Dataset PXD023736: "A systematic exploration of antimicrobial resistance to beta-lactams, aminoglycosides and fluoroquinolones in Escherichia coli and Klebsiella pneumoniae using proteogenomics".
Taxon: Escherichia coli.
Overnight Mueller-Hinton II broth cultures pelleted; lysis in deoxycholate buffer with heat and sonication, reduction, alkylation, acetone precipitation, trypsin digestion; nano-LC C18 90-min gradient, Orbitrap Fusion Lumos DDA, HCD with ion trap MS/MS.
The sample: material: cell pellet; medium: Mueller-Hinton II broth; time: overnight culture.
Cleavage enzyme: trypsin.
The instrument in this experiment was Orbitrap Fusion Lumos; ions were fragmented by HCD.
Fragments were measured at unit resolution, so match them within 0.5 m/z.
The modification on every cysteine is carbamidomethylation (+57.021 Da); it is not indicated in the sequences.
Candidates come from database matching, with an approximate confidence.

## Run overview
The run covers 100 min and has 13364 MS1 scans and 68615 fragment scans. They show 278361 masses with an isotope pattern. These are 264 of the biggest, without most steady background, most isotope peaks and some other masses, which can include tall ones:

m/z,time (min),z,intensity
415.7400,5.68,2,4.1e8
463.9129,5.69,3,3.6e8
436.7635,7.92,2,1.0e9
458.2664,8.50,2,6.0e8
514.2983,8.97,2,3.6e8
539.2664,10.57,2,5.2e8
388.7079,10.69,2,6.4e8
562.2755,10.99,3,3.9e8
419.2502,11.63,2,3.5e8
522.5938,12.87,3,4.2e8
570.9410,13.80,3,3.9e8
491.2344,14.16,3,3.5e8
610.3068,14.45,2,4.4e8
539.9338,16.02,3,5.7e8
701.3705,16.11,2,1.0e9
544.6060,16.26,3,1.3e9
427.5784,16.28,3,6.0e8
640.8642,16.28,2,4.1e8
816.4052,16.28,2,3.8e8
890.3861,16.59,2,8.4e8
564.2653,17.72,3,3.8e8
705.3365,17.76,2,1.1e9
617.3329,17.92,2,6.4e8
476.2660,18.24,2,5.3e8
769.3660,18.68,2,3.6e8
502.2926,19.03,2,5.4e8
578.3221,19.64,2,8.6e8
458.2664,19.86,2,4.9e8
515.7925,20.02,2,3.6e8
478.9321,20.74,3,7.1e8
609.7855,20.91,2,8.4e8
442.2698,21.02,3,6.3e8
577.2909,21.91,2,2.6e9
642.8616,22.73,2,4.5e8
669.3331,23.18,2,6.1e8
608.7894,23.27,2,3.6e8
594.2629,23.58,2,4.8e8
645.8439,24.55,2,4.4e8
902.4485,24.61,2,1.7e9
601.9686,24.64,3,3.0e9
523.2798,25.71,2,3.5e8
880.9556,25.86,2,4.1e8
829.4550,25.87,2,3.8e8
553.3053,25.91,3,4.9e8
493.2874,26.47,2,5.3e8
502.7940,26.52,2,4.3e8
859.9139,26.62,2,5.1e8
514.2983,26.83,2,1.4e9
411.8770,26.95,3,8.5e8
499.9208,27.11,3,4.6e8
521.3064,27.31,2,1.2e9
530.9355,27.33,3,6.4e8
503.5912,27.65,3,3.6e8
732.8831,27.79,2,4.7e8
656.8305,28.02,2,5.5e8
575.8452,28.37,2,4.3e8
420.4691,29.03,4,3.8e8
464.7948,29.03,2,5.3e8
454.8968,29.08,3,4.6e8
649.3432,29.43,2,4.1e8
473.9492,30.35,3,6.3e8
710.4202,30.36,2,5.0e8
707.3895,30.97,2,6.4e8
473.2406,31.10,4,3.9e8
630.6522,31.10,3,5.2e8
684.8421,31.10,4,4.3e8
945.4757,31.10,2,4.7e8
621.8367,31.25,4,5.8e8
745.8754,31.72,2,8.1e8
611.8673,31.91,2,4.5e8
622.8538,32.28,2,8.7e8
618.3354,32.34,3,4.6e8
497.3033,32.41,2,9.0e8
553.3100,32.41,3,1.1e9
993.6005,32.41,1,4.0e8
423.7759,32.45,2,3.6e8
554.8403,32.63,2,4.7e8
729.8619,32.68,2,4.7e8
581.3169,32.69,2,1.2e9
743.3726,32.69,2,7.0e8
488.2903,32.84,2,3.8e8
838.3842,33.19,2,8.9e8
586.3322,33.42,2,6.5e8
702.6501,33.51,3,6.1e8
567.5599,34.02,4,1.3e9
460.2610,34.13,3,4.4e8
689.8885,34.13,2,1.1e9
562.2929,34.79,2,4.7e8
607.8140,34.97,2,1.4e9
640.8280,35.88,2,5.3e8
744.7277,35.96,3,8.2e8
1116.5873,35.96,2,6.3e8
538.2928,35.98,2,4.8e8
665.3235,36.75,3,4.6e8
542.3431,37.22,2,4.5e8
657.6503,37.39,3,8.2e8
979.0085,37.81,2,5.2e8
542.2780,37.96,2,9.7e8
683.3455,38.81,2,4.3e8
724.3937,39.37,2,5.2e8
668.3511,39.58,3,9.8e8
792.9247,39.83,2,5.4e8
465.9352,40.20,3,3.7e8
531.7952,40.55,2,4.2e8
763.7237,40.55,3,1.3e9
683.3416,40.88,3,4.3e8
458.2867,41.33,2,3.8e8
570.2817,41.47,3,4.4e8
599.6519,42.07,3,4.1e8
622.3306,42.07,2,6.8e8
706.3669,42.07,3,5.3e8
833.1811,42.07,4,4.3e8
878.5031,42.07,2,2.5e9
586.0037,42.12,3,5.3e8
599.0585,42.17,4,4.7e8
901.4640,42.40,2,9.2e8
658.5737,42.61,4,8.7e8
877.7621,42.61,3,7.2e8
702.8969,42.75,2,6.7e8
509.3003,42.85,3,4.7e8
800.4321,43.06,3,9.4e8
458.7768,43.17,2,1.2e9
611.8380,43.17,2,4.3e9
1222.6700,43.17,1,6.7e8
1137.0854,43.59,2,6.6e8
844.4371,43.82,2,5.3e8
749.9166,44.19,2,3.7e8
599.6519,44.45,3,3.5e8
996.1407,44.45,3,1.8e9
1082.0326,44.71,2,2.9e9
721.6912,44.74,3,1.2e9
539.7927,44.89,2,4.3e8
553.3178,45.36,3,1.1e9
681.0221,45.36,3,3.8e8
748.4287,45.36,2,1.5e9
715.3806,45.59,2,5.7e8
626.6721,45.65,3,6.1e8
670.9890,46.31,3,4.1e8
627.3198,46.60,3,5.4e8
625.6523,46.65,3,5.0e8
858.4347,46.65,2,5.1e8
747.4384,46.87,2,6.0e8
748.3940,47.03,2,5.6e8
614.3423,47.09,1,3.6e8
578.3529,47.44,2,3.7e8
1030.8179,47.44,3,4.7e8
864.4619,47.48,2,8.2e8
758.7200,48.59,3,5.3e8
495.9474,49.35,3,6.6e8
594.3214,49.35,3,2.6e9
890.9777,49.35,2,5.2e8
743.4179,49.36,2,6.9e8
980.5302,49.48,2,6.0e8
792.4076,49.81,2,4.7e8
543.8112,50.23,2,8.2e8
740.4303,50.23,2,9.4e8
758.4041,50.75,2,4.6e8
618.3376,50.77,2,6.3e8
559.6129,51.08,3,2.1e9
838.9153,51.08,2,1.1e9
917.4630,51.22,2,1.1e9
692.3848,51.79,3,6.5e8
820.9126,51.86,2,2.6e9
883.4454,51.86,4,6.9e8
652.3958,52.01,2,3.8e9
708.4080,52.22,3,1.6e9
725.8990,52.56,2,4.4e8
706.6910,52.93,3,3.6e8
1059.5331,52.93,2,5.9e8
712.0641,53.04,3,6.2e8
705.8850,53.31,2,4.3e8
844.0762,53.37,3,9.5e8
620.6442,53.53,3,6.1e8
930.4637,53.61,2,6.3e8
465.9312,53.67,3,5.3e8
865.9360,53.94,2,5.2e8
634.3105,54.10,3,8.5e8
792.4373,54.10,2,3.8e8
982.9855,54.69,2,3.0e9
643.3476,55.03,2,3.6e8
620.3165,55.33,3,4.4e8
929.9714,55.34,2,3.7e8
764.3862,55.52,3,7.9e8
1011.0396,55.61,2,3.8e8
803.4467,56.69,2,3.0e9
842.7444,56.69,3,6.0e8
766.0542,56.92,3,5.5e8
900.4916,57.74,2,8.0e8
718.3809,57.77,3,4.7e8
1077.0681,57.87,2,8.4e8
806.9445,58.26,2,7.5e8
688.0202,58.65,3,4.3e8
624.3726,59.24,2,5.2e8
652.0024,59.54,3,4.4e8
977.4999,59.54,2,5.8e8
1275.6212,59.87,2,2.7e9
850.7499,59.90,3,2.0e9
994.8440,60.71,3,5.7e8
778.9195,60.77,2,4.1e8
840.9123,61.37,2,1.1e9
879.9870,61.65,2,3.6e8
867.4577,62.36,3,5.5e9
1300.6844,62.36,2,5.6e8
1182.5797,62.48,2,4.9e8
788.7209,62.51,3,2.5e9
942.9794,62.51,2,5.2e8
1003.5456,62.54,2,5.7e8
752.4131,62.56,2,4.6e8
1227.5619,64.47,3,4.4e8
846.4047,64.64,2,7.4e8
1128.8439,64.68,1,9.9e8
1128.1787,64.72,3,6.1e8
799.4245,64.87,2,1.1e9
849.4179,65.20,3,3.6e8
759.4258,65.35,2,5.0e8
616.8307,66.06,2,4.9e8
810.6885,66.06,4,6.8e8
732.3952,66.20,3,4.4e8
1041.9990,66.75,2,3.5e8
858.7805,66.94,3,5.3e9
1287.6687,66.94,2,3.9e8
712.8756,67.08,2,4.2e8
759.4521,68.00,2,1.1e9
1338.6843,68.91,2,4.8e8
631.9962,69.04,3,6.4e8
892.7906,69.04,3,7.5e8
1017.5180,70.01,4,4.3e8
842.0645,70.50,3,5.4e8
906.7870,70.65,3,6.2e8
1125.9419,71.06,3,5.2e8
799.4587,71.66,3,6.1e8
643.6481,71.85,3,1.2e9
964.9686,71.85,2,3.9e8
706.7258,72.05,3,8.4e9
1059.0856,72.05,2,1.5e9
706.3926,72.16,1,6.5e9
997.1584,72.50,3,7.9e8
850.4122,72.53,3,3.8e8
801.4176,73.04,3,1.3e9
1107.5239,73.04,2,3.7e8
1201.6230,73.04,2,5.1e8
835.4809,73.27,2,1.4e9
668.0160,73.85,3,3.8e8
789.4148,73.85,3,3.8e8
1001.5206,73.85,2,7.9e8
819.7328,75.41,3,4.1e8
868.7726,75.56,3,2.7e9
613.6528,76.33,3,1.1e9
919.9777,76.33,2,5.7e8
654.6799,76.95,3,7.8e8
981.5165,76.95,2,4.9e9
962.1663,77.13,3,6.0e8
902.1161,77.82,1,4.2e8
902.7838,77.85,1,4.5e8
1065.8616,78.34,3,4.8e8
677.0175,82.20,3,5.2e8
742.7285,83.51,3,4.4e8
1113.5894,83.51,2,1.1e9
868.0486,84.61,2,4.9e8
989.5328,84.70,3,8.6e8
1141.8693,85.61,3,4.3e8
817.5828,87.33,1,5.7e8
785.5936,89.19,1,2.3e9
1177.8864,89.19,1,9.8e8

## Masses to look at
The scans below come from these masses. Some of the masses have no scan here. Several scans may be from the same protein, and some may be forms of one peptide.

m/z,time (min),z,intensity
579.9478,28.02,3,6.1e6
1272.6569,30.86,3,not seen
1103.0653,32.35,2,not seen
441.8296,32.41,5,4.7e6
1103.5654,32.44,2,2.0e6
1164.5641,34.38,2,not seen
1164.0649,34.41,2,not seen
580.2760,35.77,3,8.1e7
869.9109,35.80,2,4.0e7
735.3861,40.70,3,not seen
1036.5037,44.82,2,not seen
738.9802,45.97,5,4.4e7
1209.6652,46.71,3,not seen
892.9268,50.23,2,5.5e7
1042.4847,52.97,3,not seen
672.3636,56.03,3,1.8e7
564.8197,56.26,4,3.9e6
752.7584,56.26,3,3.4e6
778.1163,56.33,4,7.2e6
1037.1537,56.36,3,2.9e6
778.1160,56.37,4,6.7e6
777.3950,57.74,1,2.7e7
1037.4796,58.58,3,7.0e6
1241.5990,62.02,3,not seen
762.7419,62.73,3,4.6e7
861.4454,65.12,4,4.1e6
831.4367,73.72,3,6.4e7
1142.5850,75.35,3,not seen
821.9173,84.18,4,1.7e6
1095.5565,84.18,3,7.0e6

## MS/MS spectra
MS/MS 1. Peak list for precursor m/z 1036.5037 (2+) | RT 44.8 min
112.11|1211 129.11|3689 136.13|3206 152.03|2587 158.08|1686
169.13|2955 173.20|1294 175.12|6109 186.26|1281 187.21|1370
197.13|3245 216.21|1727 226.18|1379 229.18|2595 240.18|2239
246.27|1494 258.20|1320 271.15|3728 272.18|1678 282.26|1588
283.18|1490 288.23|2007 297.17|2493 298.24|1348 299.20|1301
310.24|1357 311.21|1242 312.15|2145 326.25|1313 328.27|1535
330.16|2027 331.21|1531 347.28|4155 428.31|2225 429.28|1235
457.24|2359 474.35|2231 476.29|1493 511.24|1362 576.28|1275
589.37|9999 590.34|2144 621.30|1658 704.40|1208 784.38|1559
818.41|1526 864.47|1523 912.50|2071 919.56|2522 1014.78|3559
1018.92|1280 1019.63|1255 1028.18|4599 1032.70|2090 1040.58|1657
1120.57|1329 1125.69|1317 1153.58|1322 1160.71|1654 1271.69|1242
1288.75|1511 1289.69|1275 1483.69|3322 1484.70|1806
Explained peaks: {"136.13": "imm(Y)", "158.08": "y1-17", "175.12": "y1", "229.18": "y2-17", "246.27": "y2", "271.15": "b2-17", "288.23": "b2", "328.27": "b3-17", "330.16": "y3-17", "347.28": "y3", "457.24": "b4-17", "474.35": "b4", "476.29": "y4", "589.37": "y5", "590.34": "y5 iso1", "621.30": "b5", "704.40": "y6", "784.38": "b6", "818.41": "y7", "864.47": "y14(2+)", "912.50": "b7", "919.56": "y8", "1032.70": "y9", "1040.58": "b8", "1153.58": "b9", "1160.71": "y10", "1271.69": "y11-17", "1288.75": "y11", "1289.69": "y11 iso1", "1483.69": "b12", "1484.70": "b12 iso1"}
Rank 1: MRGEFYQQLTNDLETAR (good)

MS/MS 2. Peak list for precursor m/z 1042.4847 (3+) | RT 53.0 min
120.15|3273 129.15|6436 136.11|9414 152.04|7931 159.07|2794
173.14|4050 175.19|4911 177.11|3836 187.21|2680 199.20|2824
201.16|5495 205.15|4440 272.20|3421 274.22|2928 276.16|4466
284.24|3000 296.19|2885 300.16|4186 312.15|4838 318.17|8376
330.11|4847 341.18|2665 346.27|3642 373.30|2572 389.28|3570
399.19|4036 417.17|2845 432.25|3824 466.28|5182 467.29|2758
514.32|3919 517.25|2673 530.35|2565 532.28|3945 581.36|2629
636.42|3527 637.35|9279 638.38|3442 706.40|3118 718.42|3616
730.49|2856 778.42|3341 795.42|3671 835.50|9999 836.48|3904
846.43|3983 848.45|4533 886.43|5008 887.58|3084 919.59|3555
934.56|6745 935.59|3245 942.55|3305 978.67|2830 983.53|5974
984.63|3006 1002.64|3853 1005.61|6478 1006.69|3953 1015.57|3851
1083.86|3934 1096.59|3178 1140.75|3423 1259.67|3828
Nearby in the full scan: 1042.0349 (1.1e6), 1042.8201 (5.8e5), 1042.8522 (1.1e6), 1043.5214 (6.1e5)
Explained peaks: {"120.15": "imm(F)", "129.15": "a2", "136.11": "imm(Y)", "159.07": "b3(2+)", "175.19": "y1", "346.27": "y3", "432.25": "b4", "517.25": "a5", "532.28": "y5", "730.49": "y14(2+)", "778.42": "y7", "835.50": "y8", "836.48": "y8 iso1", "934.56": "y9", "935.59": "y9 iso1", "1005.61": "y10", "1006.69": "y10 iso1", "1096.59": "b20(2+)"}
Rank 1: GVCDLADKYDALVM[+15.9949]VDDSHAVGFVGENGR (good)

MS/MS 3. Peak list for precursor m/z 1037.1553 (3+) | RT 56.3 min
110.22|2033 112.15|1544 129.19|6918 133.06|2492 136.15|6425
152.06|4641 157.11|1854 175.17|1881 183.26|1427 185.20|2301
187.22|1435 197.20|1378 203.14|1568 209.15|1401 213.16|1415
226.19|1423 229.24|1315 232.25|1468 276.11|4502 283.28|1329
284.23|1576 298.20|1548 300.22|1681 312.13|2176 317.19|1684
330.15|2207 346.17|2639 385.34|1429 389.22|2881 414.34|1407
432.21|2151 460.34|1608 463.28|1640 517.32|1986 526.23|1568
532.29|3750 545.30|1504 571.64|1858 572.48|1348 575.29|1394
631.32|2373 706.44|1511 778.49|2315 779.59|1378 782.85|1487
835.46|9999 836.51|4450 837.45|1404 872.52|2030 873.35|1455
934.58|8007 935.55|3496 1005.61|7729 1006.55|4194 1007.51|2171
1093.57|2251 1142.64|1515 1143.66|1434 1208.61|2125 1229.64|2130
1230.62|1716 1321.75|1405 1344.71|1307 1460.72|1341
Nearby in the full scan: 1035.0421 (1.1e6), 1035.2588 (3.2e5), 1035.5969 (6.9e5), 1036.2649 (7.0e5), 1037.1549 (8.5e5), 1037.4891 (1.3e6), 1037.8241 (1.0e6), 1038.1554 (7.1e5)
Compared with scan 2, this peptide measures about 15.99 Da lighter. Shared peaks include that scan's b4, y1, y3, y5, y7, y8, y9 and y10.
Explained peaks: {"110.22": "imm(H)", "129.19": "a2", "136.15": "imm(Y)", "157.11": "b2", "175.17": "y1", "232.25": "y2", "317.19": "b3", "346.17": "y3", "432.21": "b4", "517.32": "a5", "532.29": "y5", "545.30": "b5", "631.32": "y6", "778.49": "y7", "779.59": "y7 iso1", "835.46": "y8", "836.51": "y8 iso1", "934.58": "y9", "935.55": "y9 iso1", "1005.61": "y10", "1006.55": "y10 iso1", "1142.64": "y11", "1208.61": "b11", "1229.64": "y12", "1230.62": "y12 iso1", "1321.75": "b12", "1344.71": "y13"}
Rank 1: GVCDLADKYDALVMVDDSHAVGFVGENGR (firm)

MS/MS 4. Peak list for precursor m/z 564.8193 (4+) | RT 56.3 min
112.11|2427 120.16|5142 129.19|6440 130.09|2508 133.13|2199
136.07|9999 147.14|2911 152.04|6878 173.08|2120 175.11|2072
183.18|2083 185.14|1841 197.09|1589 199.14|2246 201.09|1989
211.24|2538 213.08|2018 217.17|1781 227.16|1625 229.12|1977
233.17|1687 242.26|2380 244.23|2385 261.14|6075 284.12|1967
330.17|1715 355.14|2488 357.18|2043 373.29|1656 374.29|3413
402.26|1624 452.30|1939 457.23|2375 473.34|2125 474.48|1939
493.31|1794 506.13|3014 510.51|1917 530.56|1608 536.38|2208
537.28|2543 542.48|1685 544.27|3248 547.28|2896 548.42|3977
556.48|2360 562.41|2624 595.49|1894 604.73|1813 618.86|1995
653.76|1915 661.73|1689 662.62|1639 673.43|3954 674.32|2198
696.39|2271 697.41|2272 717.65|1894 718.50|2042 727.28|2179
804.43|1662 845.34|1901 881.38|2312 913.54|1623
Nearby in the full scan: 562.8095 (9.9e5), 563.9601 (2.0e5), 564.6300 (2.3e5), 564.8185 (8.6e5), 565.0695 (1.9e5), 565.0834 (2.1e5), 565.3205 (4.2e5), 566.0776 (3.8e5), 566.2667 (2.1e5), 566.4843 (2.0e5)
Explained peaks: {"129.19": "y1-18", "147.14": "y1", "242.26": "b2", "261.14": "y2", "374.29": "y3", "473.34": "y4", "506.13": "b9(2+)", "544.27": "y5", "562.41": "b10(2+)", "618.86": "b11(2+)", "673.43": "y6", "674.32": "y6 iso1", "804.43": "y7", "913.54": "b8"}
Rank 1: IKLTEKAEPLISEMEAVINK (firm)

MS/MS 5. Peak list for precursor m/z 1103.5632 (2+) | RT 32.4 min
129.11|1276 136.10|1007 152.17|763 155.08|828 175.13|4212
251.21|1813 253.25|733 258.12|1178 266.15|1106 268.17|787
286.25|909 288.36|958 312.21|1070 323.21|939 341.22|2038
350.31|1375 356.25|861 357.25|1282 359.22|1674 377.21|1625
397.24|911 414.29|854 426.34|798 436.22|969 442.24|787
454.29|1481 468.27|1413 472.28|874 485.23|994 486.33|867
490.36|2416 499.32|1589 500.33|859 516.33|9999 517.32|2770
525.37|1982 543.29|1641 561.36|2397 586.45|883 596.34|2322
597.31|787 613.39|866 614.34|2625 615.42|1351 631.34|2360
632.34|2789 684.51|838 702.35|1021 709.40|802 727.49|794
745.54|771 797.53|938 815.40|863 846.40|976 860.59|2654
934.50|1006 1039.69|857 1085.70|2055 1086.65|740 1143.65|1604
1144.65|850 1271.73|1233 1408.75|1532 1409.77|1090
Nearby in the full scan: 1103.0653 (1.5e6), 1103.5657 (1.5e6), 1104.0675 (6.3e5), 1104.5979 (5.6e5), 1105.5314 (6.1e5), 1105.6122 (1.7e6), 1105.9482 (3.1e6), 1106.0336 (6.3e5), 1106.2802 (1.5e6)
Explained peaks: {"175.13": "y1", "253.25": "b3-18", "312.21": "y2", "356.25": "a4", "442.24": "y3-17", "499.32": "b5", "516.33": "y4", "517.32": "y4 iso1", "596.34": "b6-17", "597.31": "b6-17 iso1", "613.39": "b6", "614.34": "y5-17", "615.42": "y5-17 iso1", "631.34": "y5", "684.51": "b7", "702.35": "y6", "797.53": "b8", "815.40": "y7", "934.50": "b9", "1143.65": "y10", "1144.65": "y10 iso1", "1271.73": "y11", "1408.75": "y12", "1409.77": "y12 iso1"}
Rank 1: KAAIDNAIHQAQELAN[+0.9840]GFHR with an M+1 precursor (fair)

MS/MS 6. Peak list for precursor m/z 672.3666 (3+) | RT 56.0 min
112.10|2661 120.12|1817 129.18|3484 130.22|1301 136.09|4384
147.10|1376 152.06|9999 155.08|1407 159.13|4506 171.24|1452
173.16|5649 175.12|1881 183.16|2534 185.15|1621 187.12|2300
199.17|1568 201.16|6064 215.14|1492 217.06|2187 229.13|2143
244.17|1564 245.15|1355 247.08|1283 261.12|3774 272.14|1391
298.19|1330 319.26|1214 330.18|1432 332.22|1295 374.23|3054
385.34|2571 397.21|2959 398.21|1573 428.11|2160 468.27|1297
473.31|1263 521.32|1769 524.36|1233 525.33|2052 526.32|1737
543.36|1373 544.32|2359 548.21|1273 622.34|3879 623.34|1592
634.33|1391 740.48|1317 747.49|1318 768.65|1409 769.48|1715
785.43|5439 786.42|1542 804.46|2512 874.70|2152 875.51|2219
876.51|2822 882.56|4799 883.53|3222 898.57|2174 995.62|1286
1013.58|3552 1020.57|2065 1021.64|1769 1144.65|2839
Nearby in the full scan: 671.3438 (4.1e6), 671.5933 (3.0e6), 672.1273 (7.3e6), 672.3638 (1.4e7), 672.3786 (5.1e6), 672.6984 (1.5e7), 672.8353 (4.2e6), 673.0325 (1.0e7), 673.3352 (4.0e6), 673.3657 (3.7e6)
Relative to scan 4, the neutral mass is about 241.17 Da lighter. Shared peaks include scan 4's y1, y2, y3, y4, y5 and y7. Moved by the same mass, divided by the ion's charge: that scan's b9(2+) to 385.34 (b7(2+) here).
Explained peaks: {"129.18": "y1-18", "147.10": "y1", "187.12": "a2", "215.14": "b2", "244.17": "y2-17", "261.12": "y2", "272.14": "b5(2+)", "374.23": "y3", "385.34": "b7(2+)", "473.31": "y4", "525.33": "b5-18", "543.36": "b5", "544.32": "y5", "769.48": "b7", "804.46": "y7", "882.56": "b8", "883.53": "b8 iso1", "995.62": "b9", "1020.57": "y9"}
Rank 1: LTEKAEPLISEMEAVINK (good)

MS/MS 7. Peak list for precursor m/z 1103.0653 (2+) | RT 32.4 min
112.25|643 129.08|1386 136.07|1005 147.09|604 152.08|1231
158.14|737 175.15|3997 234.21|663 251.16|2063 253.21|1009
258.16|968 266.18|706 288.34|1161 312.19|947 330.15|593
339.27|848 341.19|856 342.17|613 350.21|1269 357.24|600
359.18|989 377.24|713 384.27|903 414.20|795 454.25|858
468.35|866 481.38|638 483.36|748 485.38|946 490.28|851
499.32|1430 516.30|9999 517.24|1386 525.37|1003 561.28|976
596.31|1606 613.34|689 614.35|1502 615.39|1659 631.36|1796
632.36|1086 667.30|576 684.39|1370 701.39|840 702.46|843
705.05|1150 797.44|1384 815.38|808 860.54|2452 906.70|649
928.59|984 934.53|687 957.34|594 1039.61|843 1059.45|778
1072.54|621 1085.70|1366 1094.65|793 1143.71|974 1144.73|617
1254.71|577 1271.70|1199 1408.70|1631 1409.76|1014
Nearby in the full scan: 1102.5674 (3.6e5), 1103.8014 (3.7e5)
Explained peaks: {"158.14": "y1-17", "175.15": "y1", "253.21": "b3-18", "312.19": "y2", "384.27": "b4", "481.38": "b5-18", "499.32": "b5", "516.30": "y4", "517.24": "y4 iso1", "596.31": "b6-17", "614.35": "y5-17", "631.36": "y5", "667.30": "b7-17", "684.39": "b7", "702.46": "y6", "705.05": "y12(2+)", "797.44": "b8", "815.38": "y7", "934.53": "b9", "1072.54": "y9", "1143.71": "y10", "1144.73": "y10 iso1", "1254.71": "y11-17", "1271.70": "y11", "1408.70": "y12", "1409.76": "y12 iso1"}
Rank 1: KAAIDNAIHQAQELAN[+0.9840]GFHR (good)

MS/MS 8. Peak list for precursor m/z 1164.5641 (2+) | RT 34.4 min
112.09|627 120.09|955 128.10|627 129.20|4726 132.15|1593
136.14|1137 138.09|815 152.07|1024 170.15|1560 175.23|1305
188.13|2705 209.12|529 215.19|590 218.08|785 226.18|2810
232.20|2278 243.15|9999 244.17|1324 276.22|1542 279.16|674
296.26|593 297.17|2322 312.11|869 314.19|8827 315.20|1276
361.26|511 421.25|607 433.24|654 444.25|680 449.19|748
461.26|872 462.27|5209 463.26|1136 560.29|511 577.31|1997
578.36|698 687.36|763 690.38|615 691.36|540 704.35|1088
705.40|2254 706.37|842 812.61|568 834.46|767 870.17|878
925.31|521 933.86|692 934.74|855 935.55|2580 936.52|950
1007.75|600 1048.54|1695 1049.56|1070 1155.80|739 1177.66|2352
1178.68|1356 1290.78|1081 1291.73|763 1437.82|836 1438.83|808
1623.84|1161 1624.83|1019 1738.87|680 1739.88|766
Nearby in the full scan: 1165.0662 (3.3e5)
Explained peaks: {"120.09": "imm(F)", "175.23": "y1", "226.18": "b2-17", "232.20": "y2", "243.15": "b2", "296.26": "b3-18", "297.17": "b3-17", "314.19": "b3", "361.26": "y3", "433.24": "a4", "461.26": "b4", "462.27": "y4", "463.26": "y4 iso1", "560.29": "y5-17", "577.31": "y5", "578.36": "y5 iso1", "704.35": "b6", "705.40": "y6", "706.37": "y6 iso1", "812.61": "y14(2+)", "834.46": "y7", "870.17": "y15(2+)", "935.55": "y8", "936.52": "y8 iso1", "1007.75": "y17(2+)", "1048.54": "y9", "1049.56": "y9 iso1", "1177.66": "y10", "1178.68": "y10 iso1", "1290.78": "y11", "1291.73": "y11 iso1", "1437.82": "y12", "1438.83": "y12 iso1", "1623.84": "y14", "1624.83": "y14 iso1", "1738.87": "y15", "1739.88": "y15 iso1"}
Rank 1: NQAFKN[+0.9840]GEFIEITEKDTEGR with an M+1 precursor (good)

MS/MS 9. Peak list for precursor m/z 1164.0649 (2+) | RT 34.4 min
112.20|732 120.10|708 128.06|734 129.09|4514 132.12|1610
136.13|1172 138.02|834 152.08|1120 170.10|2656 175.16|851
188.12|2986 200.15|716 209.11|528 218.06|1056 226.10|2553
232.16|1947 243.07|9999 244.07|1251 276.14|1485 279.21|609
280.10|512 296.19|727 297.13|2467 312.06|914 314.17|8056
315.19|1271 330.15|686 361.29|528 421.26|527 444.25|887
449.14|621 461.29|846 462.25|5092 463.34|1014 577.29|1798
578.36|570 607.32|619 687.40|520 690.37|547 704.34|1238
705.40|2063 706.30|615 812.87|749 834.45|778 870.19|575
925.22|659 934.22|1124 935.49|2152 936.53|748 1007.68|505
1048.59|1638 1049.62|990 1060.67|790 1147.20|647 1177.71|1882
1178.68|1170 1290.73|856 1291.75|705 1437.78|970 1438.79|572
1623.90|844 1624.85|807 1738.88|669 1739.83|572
Explained peaks: {"120.10": "imm(F)", "175.16": "y1", "226.10": "b2-17", "232.16": "y2", "243.07": "b2", "296.19": "b3-18", "297.13": "b3-17", "314.17": "b3", "361.29": "y3", "444.25": "b4-17 or y4-18", "461.29": "b4", "462.25": "y4", "463.34": "y4 iso1", "577.29": "y5", "578.36": "y5 iso1", "704.34": "b6", "705.40": "y6", "706.30": "y6 iso1", "812.87": "y14(2+)", "834.45": "y7", "870.19": "y15(2+)", "934.22": "y16(2+)", "935.49": "y8", "936.53": "y8 iso1", "1007.68": "y17(2+)", "1048.59": "y9", "1049.62": "y9 iso1", "1177.71": "y10", "1178.68": "y10 iso1", "1290.73": "y11", "1291.75": "y11 iso1", "1437.78": "y12", "1438.79": "y12 iso1", "1623.90": "y14", "1624.85": "y14 iso1", "1738.88": "y15", "1739.83": "y15 iso1"}
Rank 1: NQAFKN[+0.9840]GEFIEITEKDTEGR (good)

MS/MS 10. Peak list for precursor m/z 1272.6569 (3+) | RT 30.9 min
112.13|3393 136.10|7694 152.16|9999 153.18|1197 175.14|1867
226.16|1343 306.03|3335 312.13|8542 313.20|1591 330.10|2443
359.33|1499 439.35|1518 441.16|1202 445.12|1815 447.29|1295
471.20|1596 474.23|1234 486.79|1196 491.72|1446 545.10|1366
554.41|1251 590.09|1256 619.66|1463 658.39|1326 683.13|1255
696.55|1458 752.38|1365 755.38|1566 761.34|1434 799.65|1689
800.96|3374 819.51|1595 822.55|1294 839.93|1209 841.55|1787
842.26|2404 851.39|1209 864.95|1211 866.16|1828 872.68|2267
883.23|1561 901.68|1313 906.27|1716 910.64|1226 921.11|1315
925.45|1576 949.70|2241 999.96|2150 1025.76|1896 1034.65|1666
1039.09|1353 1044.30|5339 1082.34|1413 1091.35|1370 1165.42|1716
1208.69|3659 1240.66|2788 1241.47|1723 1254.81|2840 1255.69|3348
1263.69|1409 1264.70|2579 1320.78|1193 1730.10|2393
Explained peaks: nothing assigned
Rank 1: none found

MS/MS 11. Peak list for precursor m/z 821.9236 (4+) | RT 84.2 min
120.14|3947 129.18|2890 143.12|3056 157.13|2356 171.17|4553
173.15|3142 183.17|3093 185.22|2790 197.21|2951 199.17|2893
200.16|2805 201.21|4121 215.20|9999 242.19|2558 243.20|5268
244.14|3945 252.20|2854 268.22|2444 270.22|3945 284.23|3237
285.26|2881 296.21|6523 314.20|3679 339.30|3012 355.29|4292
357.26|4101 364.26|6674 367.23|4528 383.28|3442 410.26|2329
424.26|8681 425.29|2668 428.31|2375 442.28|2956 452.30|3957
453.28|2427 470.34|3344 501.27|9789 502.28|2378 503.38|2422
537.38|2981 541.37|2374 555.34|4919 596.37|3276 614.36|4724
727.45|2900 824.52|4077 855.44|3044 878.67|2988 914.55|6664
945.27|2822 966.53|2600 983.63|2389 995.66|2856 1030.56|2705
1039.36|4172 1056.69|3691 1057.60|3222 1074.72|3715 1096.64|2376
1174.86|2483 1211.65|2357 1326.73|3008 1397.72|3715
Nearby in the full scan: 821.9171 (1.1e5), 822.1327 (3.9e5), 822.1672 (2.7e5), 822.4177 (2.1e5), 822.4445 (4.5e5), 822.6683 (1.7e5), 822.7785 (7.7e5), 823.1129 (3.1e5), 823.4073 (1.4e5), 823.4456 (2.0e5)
Explained peaks: {"120.14": "imm(F)", "129.18": "y1-18", "215.20": "a2", "243.20": "b2", "296.21": "b3-18", "314.20": "b3", "364.26": "y3", "367.23": "b4-18", "424.26": "b5-18", "425.29": "b5-18 iso1", "428.31": "y7(2+)", "442.28": "b5", "501.27": "y4", "502.28": "y4 iso1", "537.38": "b6-18", "555.34": "b6", "596.37": "y5-18", "614.36": "y5", "727.45": "y6", "824.52": "b9", "855.44": "y7", "878.67": "y15-18(2+) or y24(3+)", "945.27": "y16(2+)", "966.53": "y8-17", "983.63": "y8", "995.66": "y17(2+)", "1039.36": "y18(2+)", "1074.72": "y19(2+)", "1096.64": "y9", "1174.86": "y21(2+)", "1211.65": "y10", "1326.73": "y11", "1397.72": "y12"}
Rank 1: ELAAGLPTAISLASTDQTFADDLQQLLHCGK (good)

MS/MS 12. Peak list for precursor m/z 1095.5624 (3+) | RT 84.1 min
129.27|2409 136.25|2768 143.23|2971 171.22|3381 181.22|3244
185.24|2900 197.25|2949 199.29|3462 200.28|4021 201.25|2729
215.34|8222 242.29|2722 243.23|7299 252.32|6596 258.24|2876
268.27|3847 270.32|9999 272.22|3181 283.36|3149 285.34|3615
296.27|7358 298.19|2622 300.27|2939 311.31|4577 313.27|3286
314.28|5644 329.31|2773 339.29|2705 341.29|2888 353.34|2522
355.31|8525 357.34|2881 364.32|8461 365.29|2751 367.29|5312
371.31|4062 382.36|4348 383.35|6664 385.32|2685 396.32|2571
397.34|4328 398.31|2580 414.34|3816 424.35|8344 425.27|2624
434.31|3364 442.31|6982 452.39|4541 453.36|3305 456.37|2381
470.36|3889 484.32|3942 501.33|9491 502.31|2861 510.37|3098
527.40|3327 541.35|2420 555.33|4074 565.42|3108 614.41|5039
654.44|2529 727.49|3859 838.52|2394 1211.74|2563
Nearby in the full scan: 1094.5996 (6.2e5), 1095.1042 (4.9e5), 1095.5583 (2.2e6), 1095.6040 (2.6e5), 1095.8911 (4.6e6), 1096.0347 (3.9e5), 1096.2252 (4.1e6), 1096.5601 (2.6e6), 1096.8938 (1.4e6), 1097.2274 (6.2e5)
The same neutral mass as scan 11, in a different charge state and at about the same time. Shared peaks include that scan's b3, b5, b6, y3, y4, y5, y6 and y10.
Explained peaks: {"129.27": "y1-18", "243.23": "b2", "296.27": "b3-18", "314.28": "b3", "357.34": "a4", "364.32": "y3", "365.29": "y3 iso1", "367.29": "b4-18", "385.32": "b4", "424.35": "b5-18", "425.27": "b5-18 iso1", "442.31": "b5", "501.33": "y4", "502.31": "y4 iso1", "555.33": "b6", "614.41": "y5", "727.49": "y6", "838.52": "y7-17", "1211.74": "y10"}
Rank 1: ELAAGLPTAISLASTDQTFADDLQQLLHCGK (good)

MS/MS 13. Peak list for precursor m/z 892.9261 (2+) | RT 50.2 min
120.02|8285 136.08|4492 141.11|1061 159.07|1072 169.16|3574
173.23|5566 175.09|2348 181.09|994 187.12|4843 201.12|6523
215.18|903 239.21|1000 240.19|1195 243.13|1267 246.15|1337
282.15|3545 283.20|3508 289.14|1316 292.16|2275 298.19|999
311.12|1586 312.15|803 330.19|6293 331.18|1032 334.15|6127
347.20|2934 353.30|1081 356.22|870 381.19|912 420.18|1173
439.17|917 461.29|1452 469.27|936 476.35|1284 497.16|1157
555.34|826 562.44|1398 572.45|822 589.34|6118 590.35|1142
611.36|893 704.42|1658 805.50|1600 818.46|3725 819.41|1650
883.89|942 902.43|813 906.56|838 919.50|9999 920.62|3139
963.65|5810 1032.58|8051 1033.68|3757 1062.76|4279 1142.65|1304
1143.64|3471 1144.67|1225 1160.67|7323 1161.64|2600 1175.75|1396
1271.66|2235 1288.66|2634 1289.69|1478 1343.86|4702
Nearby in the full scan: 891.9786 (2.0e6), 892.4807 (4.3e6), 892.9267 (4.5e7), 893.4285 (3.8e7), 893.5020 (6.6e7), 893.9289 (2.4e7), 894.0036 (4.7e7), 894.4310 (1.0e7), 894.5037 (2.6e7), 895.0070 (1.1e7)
Against scan 1, this peptide measures about 287.16 Da lighter. The peaks in common include that scan's y4, y5, y6, y7, y8, y9, y10 and y11. Moved by the same mass: that scan's b4 to 187.12 (b2 here), b5 to 334.15 (b3 here), b6 to 497.16 (b4 here).
Explained peaks: {"120.02": "imm(F)", "136.08": "imm(Y)", "159.07": "a2", "169.16": "b2-18", "175.09": "y1", "187.12": "b2", "246.15": "y2", "330.19": "y3-17", "334.15": "b3", "347.20": "y3", "469.27": "a4", "476.35": "y4", "497.16": "b4", "589.34": "y5", "590.35": "y5 iso1", "704.42": "y6", "818.46": "y7", "819.41": "y7 iso1", "883.89": "prec-18(2+)", "902.43": "y8-17", "919.50": "y8", "920.62": "y8 iso1", "1032.58": "y9", "1033.68": "y9 iso1", "1142.65": "y10-18", "1143.64": "y10-17", "1144.67": "y10-17 iso1", "1160.67": "y10", "1161.64": "y10 iso1", "1271.66": "y11-17", "1288.66": "y11", "1289.69": "y11 iso1"}
Rank 1: GEFYQQLTNDLETAR (firm)

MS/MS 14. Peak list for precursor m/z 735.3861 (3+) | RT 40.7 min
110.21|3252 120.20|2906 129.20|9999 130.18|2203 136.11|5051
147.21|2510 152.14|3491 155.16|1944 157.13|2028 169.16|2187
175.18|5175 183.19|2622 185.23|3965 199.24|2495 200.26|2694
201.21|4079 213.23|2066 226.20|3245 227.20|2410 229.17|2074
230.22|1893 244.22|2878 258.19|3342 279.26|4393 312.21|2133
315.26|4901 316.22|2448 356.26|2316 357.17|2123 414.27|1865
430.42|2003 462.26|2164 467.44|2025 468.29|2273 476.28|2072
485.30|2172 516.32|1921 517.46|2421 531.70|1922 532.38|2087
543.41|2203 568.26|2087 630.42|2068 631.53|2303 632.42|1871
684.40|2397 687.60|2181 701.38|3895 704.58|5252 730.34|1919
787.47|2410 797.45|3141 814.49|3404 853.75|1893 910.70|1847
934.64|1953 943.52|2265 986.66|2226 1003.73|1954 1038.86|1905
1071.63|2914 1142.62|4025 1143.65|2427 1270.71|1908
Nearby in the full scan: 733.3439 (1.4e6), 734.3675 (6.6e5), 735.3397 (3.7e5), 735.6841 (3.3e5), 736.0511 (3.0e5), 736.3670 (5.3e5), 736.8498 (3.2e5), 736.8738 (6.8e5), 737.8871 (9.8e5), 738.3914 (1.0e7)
Compared with scan 7, the neutral mass is about 0.98 Da lighter. The peaks in common include scan 7's b7, b8, b9, y1, y2, y4 and y12(2+).
Explained peaks: {"110.21": "imm(H)", "120.20": "imm(F)", "136.11": "b3(2+)", "175.18": "y1", "183.19": "b2-17", "200.26": "b2", "312.21": "y2", "516.32": "y4", "531.70": "b10(2+) or y14(3+)", "630.42": "y5", "631.53": "b12(2+)", "684.40": "b7", "701.38": "y6", "704.58": "y12(2+)", "797.45": "b8", "814.49": "y7", "853.75": "y15(2+)", "934.64": "b9", "943.52": "y8", "1038.86": "y19(2+)", "1071.63": "y9", "1142.62": "y10", "1143.65": "y10 iso1", "1270.71": "y11"}
Rank 1: KAAIDNAIHQAQELANGFHR (firm)

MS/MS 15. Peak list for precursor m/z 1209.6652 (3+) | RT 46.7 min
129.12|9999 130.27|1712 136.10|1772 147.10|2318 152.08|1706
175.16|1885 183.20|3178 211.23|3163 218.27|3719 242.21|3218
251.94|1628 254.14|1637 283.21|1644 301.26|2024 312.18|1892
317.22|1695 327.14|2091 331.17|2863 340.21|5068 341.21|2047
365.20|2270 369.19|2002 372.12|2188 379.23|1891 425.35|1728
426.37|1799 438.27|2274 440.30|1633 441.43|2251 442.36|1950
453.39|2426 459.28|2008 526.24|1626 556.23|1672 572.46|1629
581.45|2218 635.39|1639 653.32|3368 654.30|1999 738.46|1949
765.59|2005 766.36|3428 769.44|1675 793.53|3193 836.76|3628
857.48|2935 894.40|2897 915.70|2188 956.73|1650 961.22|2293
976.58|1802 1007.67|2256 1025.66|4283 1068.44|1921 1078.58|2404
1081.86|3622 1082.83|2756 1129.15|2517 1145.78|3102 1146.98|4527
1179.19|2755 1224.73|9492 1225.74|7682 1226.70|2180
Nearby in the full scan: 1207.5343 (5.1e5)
Explained peaks: {"129.12": "y1-18", "147.10": "y1", "218.27": "y2", "242.21": "b2", "331.17": "y3", "459.28": "y4", "572.46": "y5", "581.45": "b5 or b10(2+)", "769.44": "y7-18", "915.70": "y16(2+) or y8", "956.73": "b16(2+)", "1007.67": "b9-17", "1081.86": "b18(2+)", "1145.78": "b19(2+)", "1224.73": "y11", "1225.74": "y11 iso1"}
Rank 1: LKPLELTQTHWVTLHNIHQLPPDQSQIQLAK (good)

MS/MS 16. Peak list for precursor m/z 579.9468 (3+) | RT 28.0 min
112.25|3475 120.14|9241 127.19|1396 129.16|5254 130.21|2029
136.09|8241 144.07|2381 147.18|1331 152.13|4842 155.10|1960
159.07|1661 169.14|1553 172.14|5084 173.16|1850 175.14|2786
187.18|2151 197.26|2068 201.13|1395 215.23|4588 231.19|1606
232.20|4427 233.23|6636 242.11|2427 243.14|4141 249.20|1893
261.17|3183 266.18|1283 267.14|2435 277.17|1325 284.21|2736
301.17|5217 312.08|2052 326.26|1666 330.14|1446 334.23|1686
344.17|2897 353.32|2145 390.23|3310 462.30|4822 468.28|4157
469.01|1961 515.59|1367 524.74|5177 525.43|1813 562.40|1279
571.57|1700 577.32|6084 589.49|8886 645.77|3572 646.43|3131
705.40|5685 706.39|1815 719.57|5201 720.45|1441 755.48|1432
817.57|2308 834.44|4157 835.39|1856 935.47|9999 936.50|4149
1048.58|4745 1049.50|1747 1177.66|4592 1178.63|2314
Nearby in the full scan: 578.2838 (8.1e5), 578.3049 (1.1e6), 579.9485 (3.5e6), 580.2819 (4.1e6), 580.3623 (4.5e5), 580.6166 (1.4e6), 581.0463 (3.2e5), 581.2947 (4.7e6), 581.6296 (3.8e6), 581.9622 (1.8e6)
Relative to scan 9, the neutral mass is about 589.30 Da lighter. Shared peaks include that scan's y2, y4, y5, y6, y7, y8, y9 and y10.
Explained peaks: {"120.14": "imm(F)", "144.07": "a2", "155.10": "b2-17", "172.14": "b2", "175.14": "y1", "232.20": "y2", "284.21": "b3-17", "301.17": "b3", "344.17": "y3-17", "353.32": "y6(2+)", "462.30": "y4", "468.28": "y8(2+)", "524.74": "y9(2+)", "577.32": "y5", "589.49": "y10(2+)", "645.77": "y11(2+)", "705.40": "y6", "706.39": "y6 iso1", "719.57": "y12(2+)", "834.44": "y7", "835.39": "y7 iso1", "935.47": "y8", "936.50": "y8 iso1", "1048.58": "y9", "1049.50": "y9 iso1", "1177.66": "y10", "1178.63": "y10 iso1"}
Rank 1: NGEFIEITEKDTEGR (firm)

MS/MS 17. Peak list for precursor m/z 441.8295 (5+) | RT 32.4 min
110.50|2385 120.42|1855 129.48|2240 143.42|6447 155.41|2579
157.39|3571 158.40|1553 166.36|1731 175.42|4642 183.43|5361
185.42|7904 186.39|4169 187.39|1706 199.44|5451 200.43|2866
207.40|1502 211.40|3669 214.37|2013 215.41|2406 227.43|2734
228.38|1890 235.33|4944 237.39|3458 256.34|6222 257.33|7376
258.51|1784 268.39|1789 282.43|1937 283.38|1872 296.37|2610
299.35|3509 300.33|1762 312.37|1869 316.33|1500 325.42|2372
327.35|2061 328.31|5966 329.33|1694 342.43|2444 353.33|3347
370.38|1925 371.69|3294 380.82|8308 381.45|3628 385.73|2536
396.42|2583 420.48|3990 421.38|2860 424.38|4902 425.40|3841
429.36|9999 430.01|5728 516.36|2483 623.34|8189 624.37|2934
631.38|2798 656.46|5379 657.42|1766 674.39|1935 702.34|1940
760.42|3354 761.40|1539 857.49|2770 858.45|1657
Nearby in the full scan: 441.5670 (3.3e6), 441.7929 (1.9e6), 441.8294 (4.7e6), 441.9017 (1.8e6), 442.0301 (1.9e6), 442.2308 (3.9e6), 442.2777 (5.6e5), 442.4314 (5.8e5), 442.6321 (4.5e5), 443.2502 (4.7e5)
The same neutral mass as scan 7, in a different charge state and at about the same time. The peaks in common include scan 7's y2, y4 and y6.
Explained peaks: {"312.37": "y2", "316.33": "y5(2+)", "516.36": "y4", "631.38": "y5 or b12(2+)", "702.34": "y6"}
Rank 1: KAAIDNAIHQAQELAN[+0.9840]GFHR (fair)

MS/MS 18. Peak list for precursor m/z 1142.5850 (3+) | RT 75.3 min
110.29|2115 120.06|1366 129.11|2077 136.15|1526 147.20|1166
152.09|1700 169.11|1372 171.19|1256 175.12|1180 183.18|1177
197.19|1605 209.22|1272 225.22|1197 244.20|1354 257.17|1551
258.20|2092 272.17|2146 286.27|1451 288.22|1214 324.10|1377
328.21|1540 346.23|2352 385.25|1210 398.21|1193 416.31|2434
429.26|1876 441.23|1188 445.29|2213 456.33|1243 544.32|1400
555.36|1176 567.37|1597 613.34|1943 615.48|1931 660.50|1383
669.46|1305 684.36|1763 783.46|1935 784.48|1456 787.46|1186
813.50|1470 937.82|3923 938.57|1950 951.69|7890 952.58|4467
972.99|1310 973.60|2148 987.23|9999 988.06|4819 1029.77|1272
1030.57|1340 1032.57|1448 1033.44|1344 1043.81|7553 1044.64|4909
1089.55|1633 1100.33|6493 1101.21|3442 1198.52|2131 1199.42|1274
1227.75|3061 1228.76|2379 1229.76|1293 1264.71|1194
Explained peaks: {"110.29": "imm(H)", "120.06": "imm(F)", "129.11": "y1-18", "147.20": "y1", "257.17": "y2-18", "258.20": "y2-17", "328.21": "y3-18", "346.23": "y3", "398.21": "b3-17", "445.29": "y4", "544.32": "y5 or b4", "615.48": "y6", "669.46": "b12(2+)", "787.46": "y8", "937.82": "b27(3+)", "951.69": "b18(2+)", "987.23": "b19(2+)", "1032.57": "b9", "1043.81": "b20(2+)", "1089.55": "b10", "1100.33": "b21(2+)", "1198.52": "b23(2+)", "1227.75": "y12", "1228.76": "y12 iso1"}
Rank 1: [-17.0265]-QFREQMSAAGFTLAGADHAIIPVMLGDAVVAQK (firm)

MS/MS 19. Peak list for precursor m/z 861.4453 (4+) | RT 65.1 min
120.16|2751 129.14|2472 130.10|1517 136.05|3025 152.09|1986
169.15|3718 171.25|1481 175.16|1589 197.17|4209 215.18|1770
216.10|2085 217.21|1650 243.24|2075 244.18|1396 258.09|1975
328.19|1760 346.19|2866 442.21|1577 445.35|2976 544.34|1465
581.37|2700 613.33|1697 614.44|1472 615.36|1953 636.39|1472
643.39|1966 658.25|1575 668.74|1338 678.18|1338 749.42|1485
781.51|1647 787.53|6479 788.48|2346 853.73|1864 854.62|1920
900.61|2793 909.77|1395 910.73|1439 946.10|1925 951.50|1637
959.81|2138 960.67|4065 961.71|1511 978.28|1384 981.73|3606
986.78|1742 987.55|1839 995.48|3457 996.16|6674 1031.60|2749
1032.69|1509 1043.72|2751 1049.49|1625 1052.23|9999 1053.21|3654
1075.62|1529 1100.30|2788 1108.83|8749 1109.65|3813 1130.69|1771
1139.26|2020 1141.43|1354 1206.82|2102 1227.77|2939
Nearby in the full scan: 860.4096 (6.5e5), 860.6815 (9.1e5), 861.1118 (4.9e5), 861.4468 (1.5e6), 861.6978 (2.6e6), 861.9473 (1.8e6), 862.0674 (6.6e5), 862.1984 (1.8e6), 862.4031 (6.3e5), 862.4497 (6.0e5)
Compared with scan 18, the neutral mass is about 17.02 Da heavier. Recurring here: that scan's y3, y4, y6, y8 and y12. Moved by the same mass, divided by the ion's charge: scan 18's b9 to 1049.49, b12(2+) to 678.18, b19(2+) to 995.48, b20(2+) to 1052.23, b21(2+) to 1108.83.
Explained peaks: {"120.16": "imm(F)", "129.14": "y1-18", "346.19": "y3", "445.35": "y4", "544.34": "y5 or b4-17", "615.36": "y6", "678.18": "b12(2+)", "787.53": "y8", "788.48": "y8 iso1", "900.61": "y9", "986.78": "b19-18(2+)", "995.48": "b19(2+)", "1031.60": "y10", "1032.69": "y10 iso1", "1049.49": "b9", "1052.23": "b20(2+)", "1108.83": "b21(2+)", "1130.69": "y11", "1206.82": "b23(2+)", "1227.77": "y12"}
Rank 1: QFREQMSAAGFTLAGADHAIIPVMLGDAVVAQK (firm)

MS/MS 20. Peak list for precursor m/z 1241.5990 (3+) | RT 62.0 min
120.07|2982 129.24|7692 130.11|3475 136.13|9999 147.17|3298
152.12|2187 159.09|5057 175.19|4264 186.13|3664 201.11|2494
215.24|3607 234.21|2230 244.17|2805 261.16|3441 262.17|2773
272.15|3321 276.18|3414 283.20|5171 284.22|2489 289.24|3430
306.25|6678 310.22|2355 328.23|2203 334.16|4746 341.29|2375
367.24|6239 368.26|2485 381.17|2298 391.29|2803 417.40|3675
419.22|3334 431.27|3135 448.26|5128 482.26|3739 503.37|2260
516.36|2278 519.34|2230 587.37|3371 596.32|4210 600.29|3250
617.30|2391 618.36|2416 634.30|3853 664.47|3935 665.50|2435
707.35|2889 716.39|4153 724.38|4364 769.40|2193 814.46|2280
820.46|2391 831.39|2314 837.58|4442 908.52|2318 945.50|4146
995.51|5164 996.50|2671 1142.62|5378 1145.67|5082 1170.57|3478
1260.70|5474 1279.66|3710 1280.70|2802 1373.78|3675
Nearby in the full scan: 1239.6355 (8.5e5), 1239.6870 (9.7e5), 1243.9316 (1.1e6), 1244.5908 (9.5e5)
Explained peaks: {"120.07": "imm(F)", "129.24": "y1-18", "136.13": "imm(Y)", "147.17": "y1", "159.09": "imm(W)", "306.25": "a2", "310.22": "y2", "334.16": "b2", "367.24": "y3", "419.22": "y7(2+)", "448.26": "b3", "482.26": "y4", "519.34": "b4", "596.32": "y5", "617.30": "b5-17", "634.30": "b5", "707.35": "y6-17", "724.38": "y6", "814.46": "y22(3+)", "820.46": "y7-17", "837.58": "y7", "908.52": "y8", "995.51": "y9", "996.50": "y9 iso1", "1142.62": "y10", "1170.57": "b10", "1279.66": "y11", "1280.70": "y11 iso1"}
Rank 1: WFNADKGFGFITPDDGSKDVFVHFSAIQNDGYK (good)

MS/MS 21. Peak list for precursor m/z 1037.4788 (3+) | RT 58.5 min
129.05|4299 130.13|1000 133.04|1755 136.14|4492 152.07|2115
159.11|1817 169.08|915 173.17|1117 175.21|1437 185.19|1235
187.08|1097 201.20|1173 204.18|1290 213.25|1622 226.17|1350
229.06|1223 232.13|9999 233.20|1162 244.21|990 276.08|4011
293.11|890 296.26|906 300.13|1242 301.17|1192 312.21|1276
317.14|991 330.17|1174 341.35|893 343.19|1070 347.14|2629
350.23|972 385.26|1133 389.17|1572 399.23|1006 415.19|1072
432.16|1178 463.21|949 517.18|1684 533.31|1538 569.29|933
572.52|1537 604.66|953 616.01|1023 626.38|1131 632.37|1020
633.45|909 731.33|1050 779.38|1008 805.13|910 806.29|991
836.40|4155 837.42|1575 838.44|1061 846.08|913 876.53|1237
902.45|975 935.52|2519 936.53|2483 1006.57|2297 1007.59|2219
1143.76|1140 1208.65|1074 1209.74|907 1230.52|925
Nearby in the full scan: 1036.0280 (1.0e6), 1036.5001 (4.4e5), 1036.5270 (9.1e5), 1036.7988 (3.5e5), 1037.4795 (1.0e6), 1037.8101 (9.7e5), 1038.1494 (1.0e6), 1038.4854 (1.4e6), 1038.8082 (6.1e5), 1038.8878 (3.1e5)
Relative to scan 3, this peptide measures about 0.97 Da heavier. The peaks in common include scan 3's b3, b4, b11, y1 and y2.
Explained peaks: {"129.05": "a2", "136.14": "imm(Y)", "175.21": "y1", "232.13": "y2", "317.14": "b3", "330.17": "y3-17", "347.14": "y3", "432.16": "b4", "533.31": "y5", "569.29": "b10(2+)", "572.52": "y11(2+)", "616.01": "y12(2+)", "632.37": "y6", "731.33": "b7", "779.38": "y7", "836.40": "y8", "837.42": "y8 iso1", "846.08": "y16(2+)", "935.52": "y9", "1006.57": "y10", "1143.76": "y11", "1208.65": "b11", "1209.74": "b11 iso1", "1230.52": "y12"}
Rank 1: GVCDLADKYDALVMVDDSHAVGFVGEN[+0.9840]GR (firm)

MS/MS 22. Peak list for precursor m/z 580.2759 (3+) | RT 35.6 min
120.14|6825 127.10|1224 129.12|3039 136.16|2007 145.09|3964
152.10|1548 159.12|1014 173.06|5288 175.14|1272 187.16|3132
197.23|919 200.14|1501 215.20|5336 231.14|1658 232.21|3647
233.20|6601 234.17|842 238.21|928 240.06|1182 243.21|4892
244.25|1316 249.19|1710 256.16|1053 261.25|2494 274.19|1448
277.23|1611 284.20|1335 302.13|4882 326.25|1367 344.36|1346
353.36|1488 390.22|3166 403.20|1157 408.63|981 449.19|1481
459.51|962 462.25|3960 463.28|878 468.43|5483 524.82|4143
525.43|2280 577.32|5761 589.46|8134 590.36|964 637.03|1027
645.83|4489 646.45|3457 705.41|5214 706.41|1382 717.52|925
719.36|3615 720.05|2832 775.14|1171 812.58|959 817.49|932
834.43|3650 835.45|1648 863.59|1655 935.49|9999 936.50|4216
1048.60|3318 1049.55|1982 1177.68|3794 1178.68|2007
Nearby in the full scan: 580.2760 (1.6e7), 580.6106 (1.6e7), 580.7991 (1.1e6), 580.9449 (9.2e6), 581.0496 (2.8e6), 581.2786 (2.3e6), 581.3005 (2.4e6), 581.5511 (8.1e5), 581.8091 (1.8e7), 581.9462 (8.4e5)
Compared with scan 16, the neutral mass is about 0.99 Da heavier. Shared peaks include that scan's y8, y8(2+), y9, y9(2+), y10, y10(2+), y11(2+) and y12(2+).
Explained peaks: {"120.14": "imm(F)", "145.09": "a2", "173.06": "b2", "175.14": "y1", "215.20": "y2-17", "232.21": "y2", "274.19": "a3", "284.20": "b3-18", "302.13": "b3", "353.36": "y6(2+)", "449.19": "b4", "462.25": "y4", "463.28": "y4 iso1", "468.43": "y8(2+)", "524.82": "y9(2+)", "577.32": "y5", "589.46": "y10(2+)", "637.03": "y11-18(2+)", "645.83": "y11(2+)", "705.41": "y6", "706.41": "y6 iso1", "719.36": "y12(2+)", "812.58": "y14(2+)", "834.43": "y7", "835.45": "y7 iso1", "935.49": "y8", "936.50": "y8 iso1", "1048.60": "y9", "1049.55": "y9 iso1", "1177.68": "y10", "1178.68": "y10 iso1"}
Rank 1: N[+0.9840]GEFIEITEKDTEGR (good)

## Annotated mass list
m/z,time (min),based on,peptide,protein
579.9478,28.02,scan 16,NGEFIEITEKDTEGR,ahpC
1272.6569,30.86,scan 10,unassigned,-
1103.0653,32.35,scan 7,KAAIDNAIHQAQELAN[+0.9840]GFHR,yggE
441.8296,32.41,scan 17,KAAIDNAIHQAQELAN[+0.9840]GFHR (uncertain),"yggE, if the peptide is right"
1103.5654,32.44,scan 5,KAAIDNAIHQAQELAN[+0.9840]GFHR with an M+1 precursor (uncertain),"yggE, if the peptide is right"
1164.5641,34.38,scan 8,NQAFKN[+0.9840]GEFIEITEKDTEGR with an M+1 precursor,ahpC
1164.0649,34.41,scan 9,NQAFKN[+0.9840]GEFIEITEKDTEGR,ahpC
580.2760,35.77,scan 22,N[+0.9840]GEFIEITEKDTEGR,ahpC
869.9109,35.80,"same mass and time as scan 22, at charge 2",N[+0.9840]GEFIEITEKDTEGR,ahpC
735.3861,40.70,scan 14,KAAIDNAIHQAQELANGFHR,yggE
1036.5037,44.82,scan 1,MRGEFYQQLTNDLETAR,kbl
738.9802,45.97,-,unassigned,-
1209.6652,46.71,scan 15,LKPLELTQTHWVTLHNIHQLPPDQSQIQLAK,slyA
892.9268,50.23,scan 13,GEFYQQLTNDLETAR,kbl
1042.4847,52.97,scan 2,GVCDLADKYDALVM[+15.9949]VDDSHAVGFVGENGR,kbl
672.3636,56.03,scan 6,LTEKAEPLISEMEAVINK,slyA
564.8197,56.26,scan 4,IKLTEKAEPLISEMEAVINK,slyA
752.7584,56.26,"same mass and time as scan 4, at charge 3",IKLTEKAEPLISEMEAVINK,slyA
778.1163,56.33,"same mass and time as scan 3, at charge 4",GVCDLADKYDALVMVDDSHAVGFVGENGR,kbl
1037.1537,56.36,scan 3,GVCDLADKYDALVMVDDSHAVGFVGENGR,kbl
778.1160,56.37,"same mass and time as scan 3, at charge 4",GVCDLADKYDALVMVDDSHAVGFVGENGR,kbl
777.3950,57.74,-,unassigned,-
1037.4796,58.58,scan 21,GVCDLADKYDALVMVDDSHAVGFVGEN[+0.9840]GR,kbl
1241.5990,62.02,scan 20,WFNADKGFGFITPDDGSKDVFVHFSAIQNDGYK,cspA
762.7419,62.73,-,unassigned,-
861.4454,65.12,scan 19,QFREQMSAAGFTLAGADHAIIPVMLGDAVVAQK,kbl
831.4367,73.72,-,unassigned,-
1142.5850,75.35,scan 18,[-17.0265]-QFREQMSAAGFTLAGADHAIIPVMLGDAVVAQK,kbl
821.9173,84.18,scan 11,ELAAGLPTAISLASTDQTFADDLQQLLHCGK,gpsA
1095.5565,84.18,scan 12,ELAAGLPTAISLASTDQTFADDLQQLLHCGK,gpsA

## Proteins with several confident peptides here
- Scans 1, 2, 3, 13, 18, 19 and 21: 4 peptides of 2-amino-3-ketobutyrate coenzyme A ligase (kbl, P0AB78). These scans cover residues 1-17, 195-223 and 308-340 of its 398 residues.
- Scans 4, 6 and 15: 3 peptides of Transcriptional regulator SlyA (slyA, P0A8W3). These scans cover residues 24-54 and 90-109 of its 144 residues.
- Scans 8, 9, 16 and 22: 2 peptides of Alkyl hydroperoxide reductase C (ahpC, P0AE10). These scans cover residues 13-32 of its 187 residues.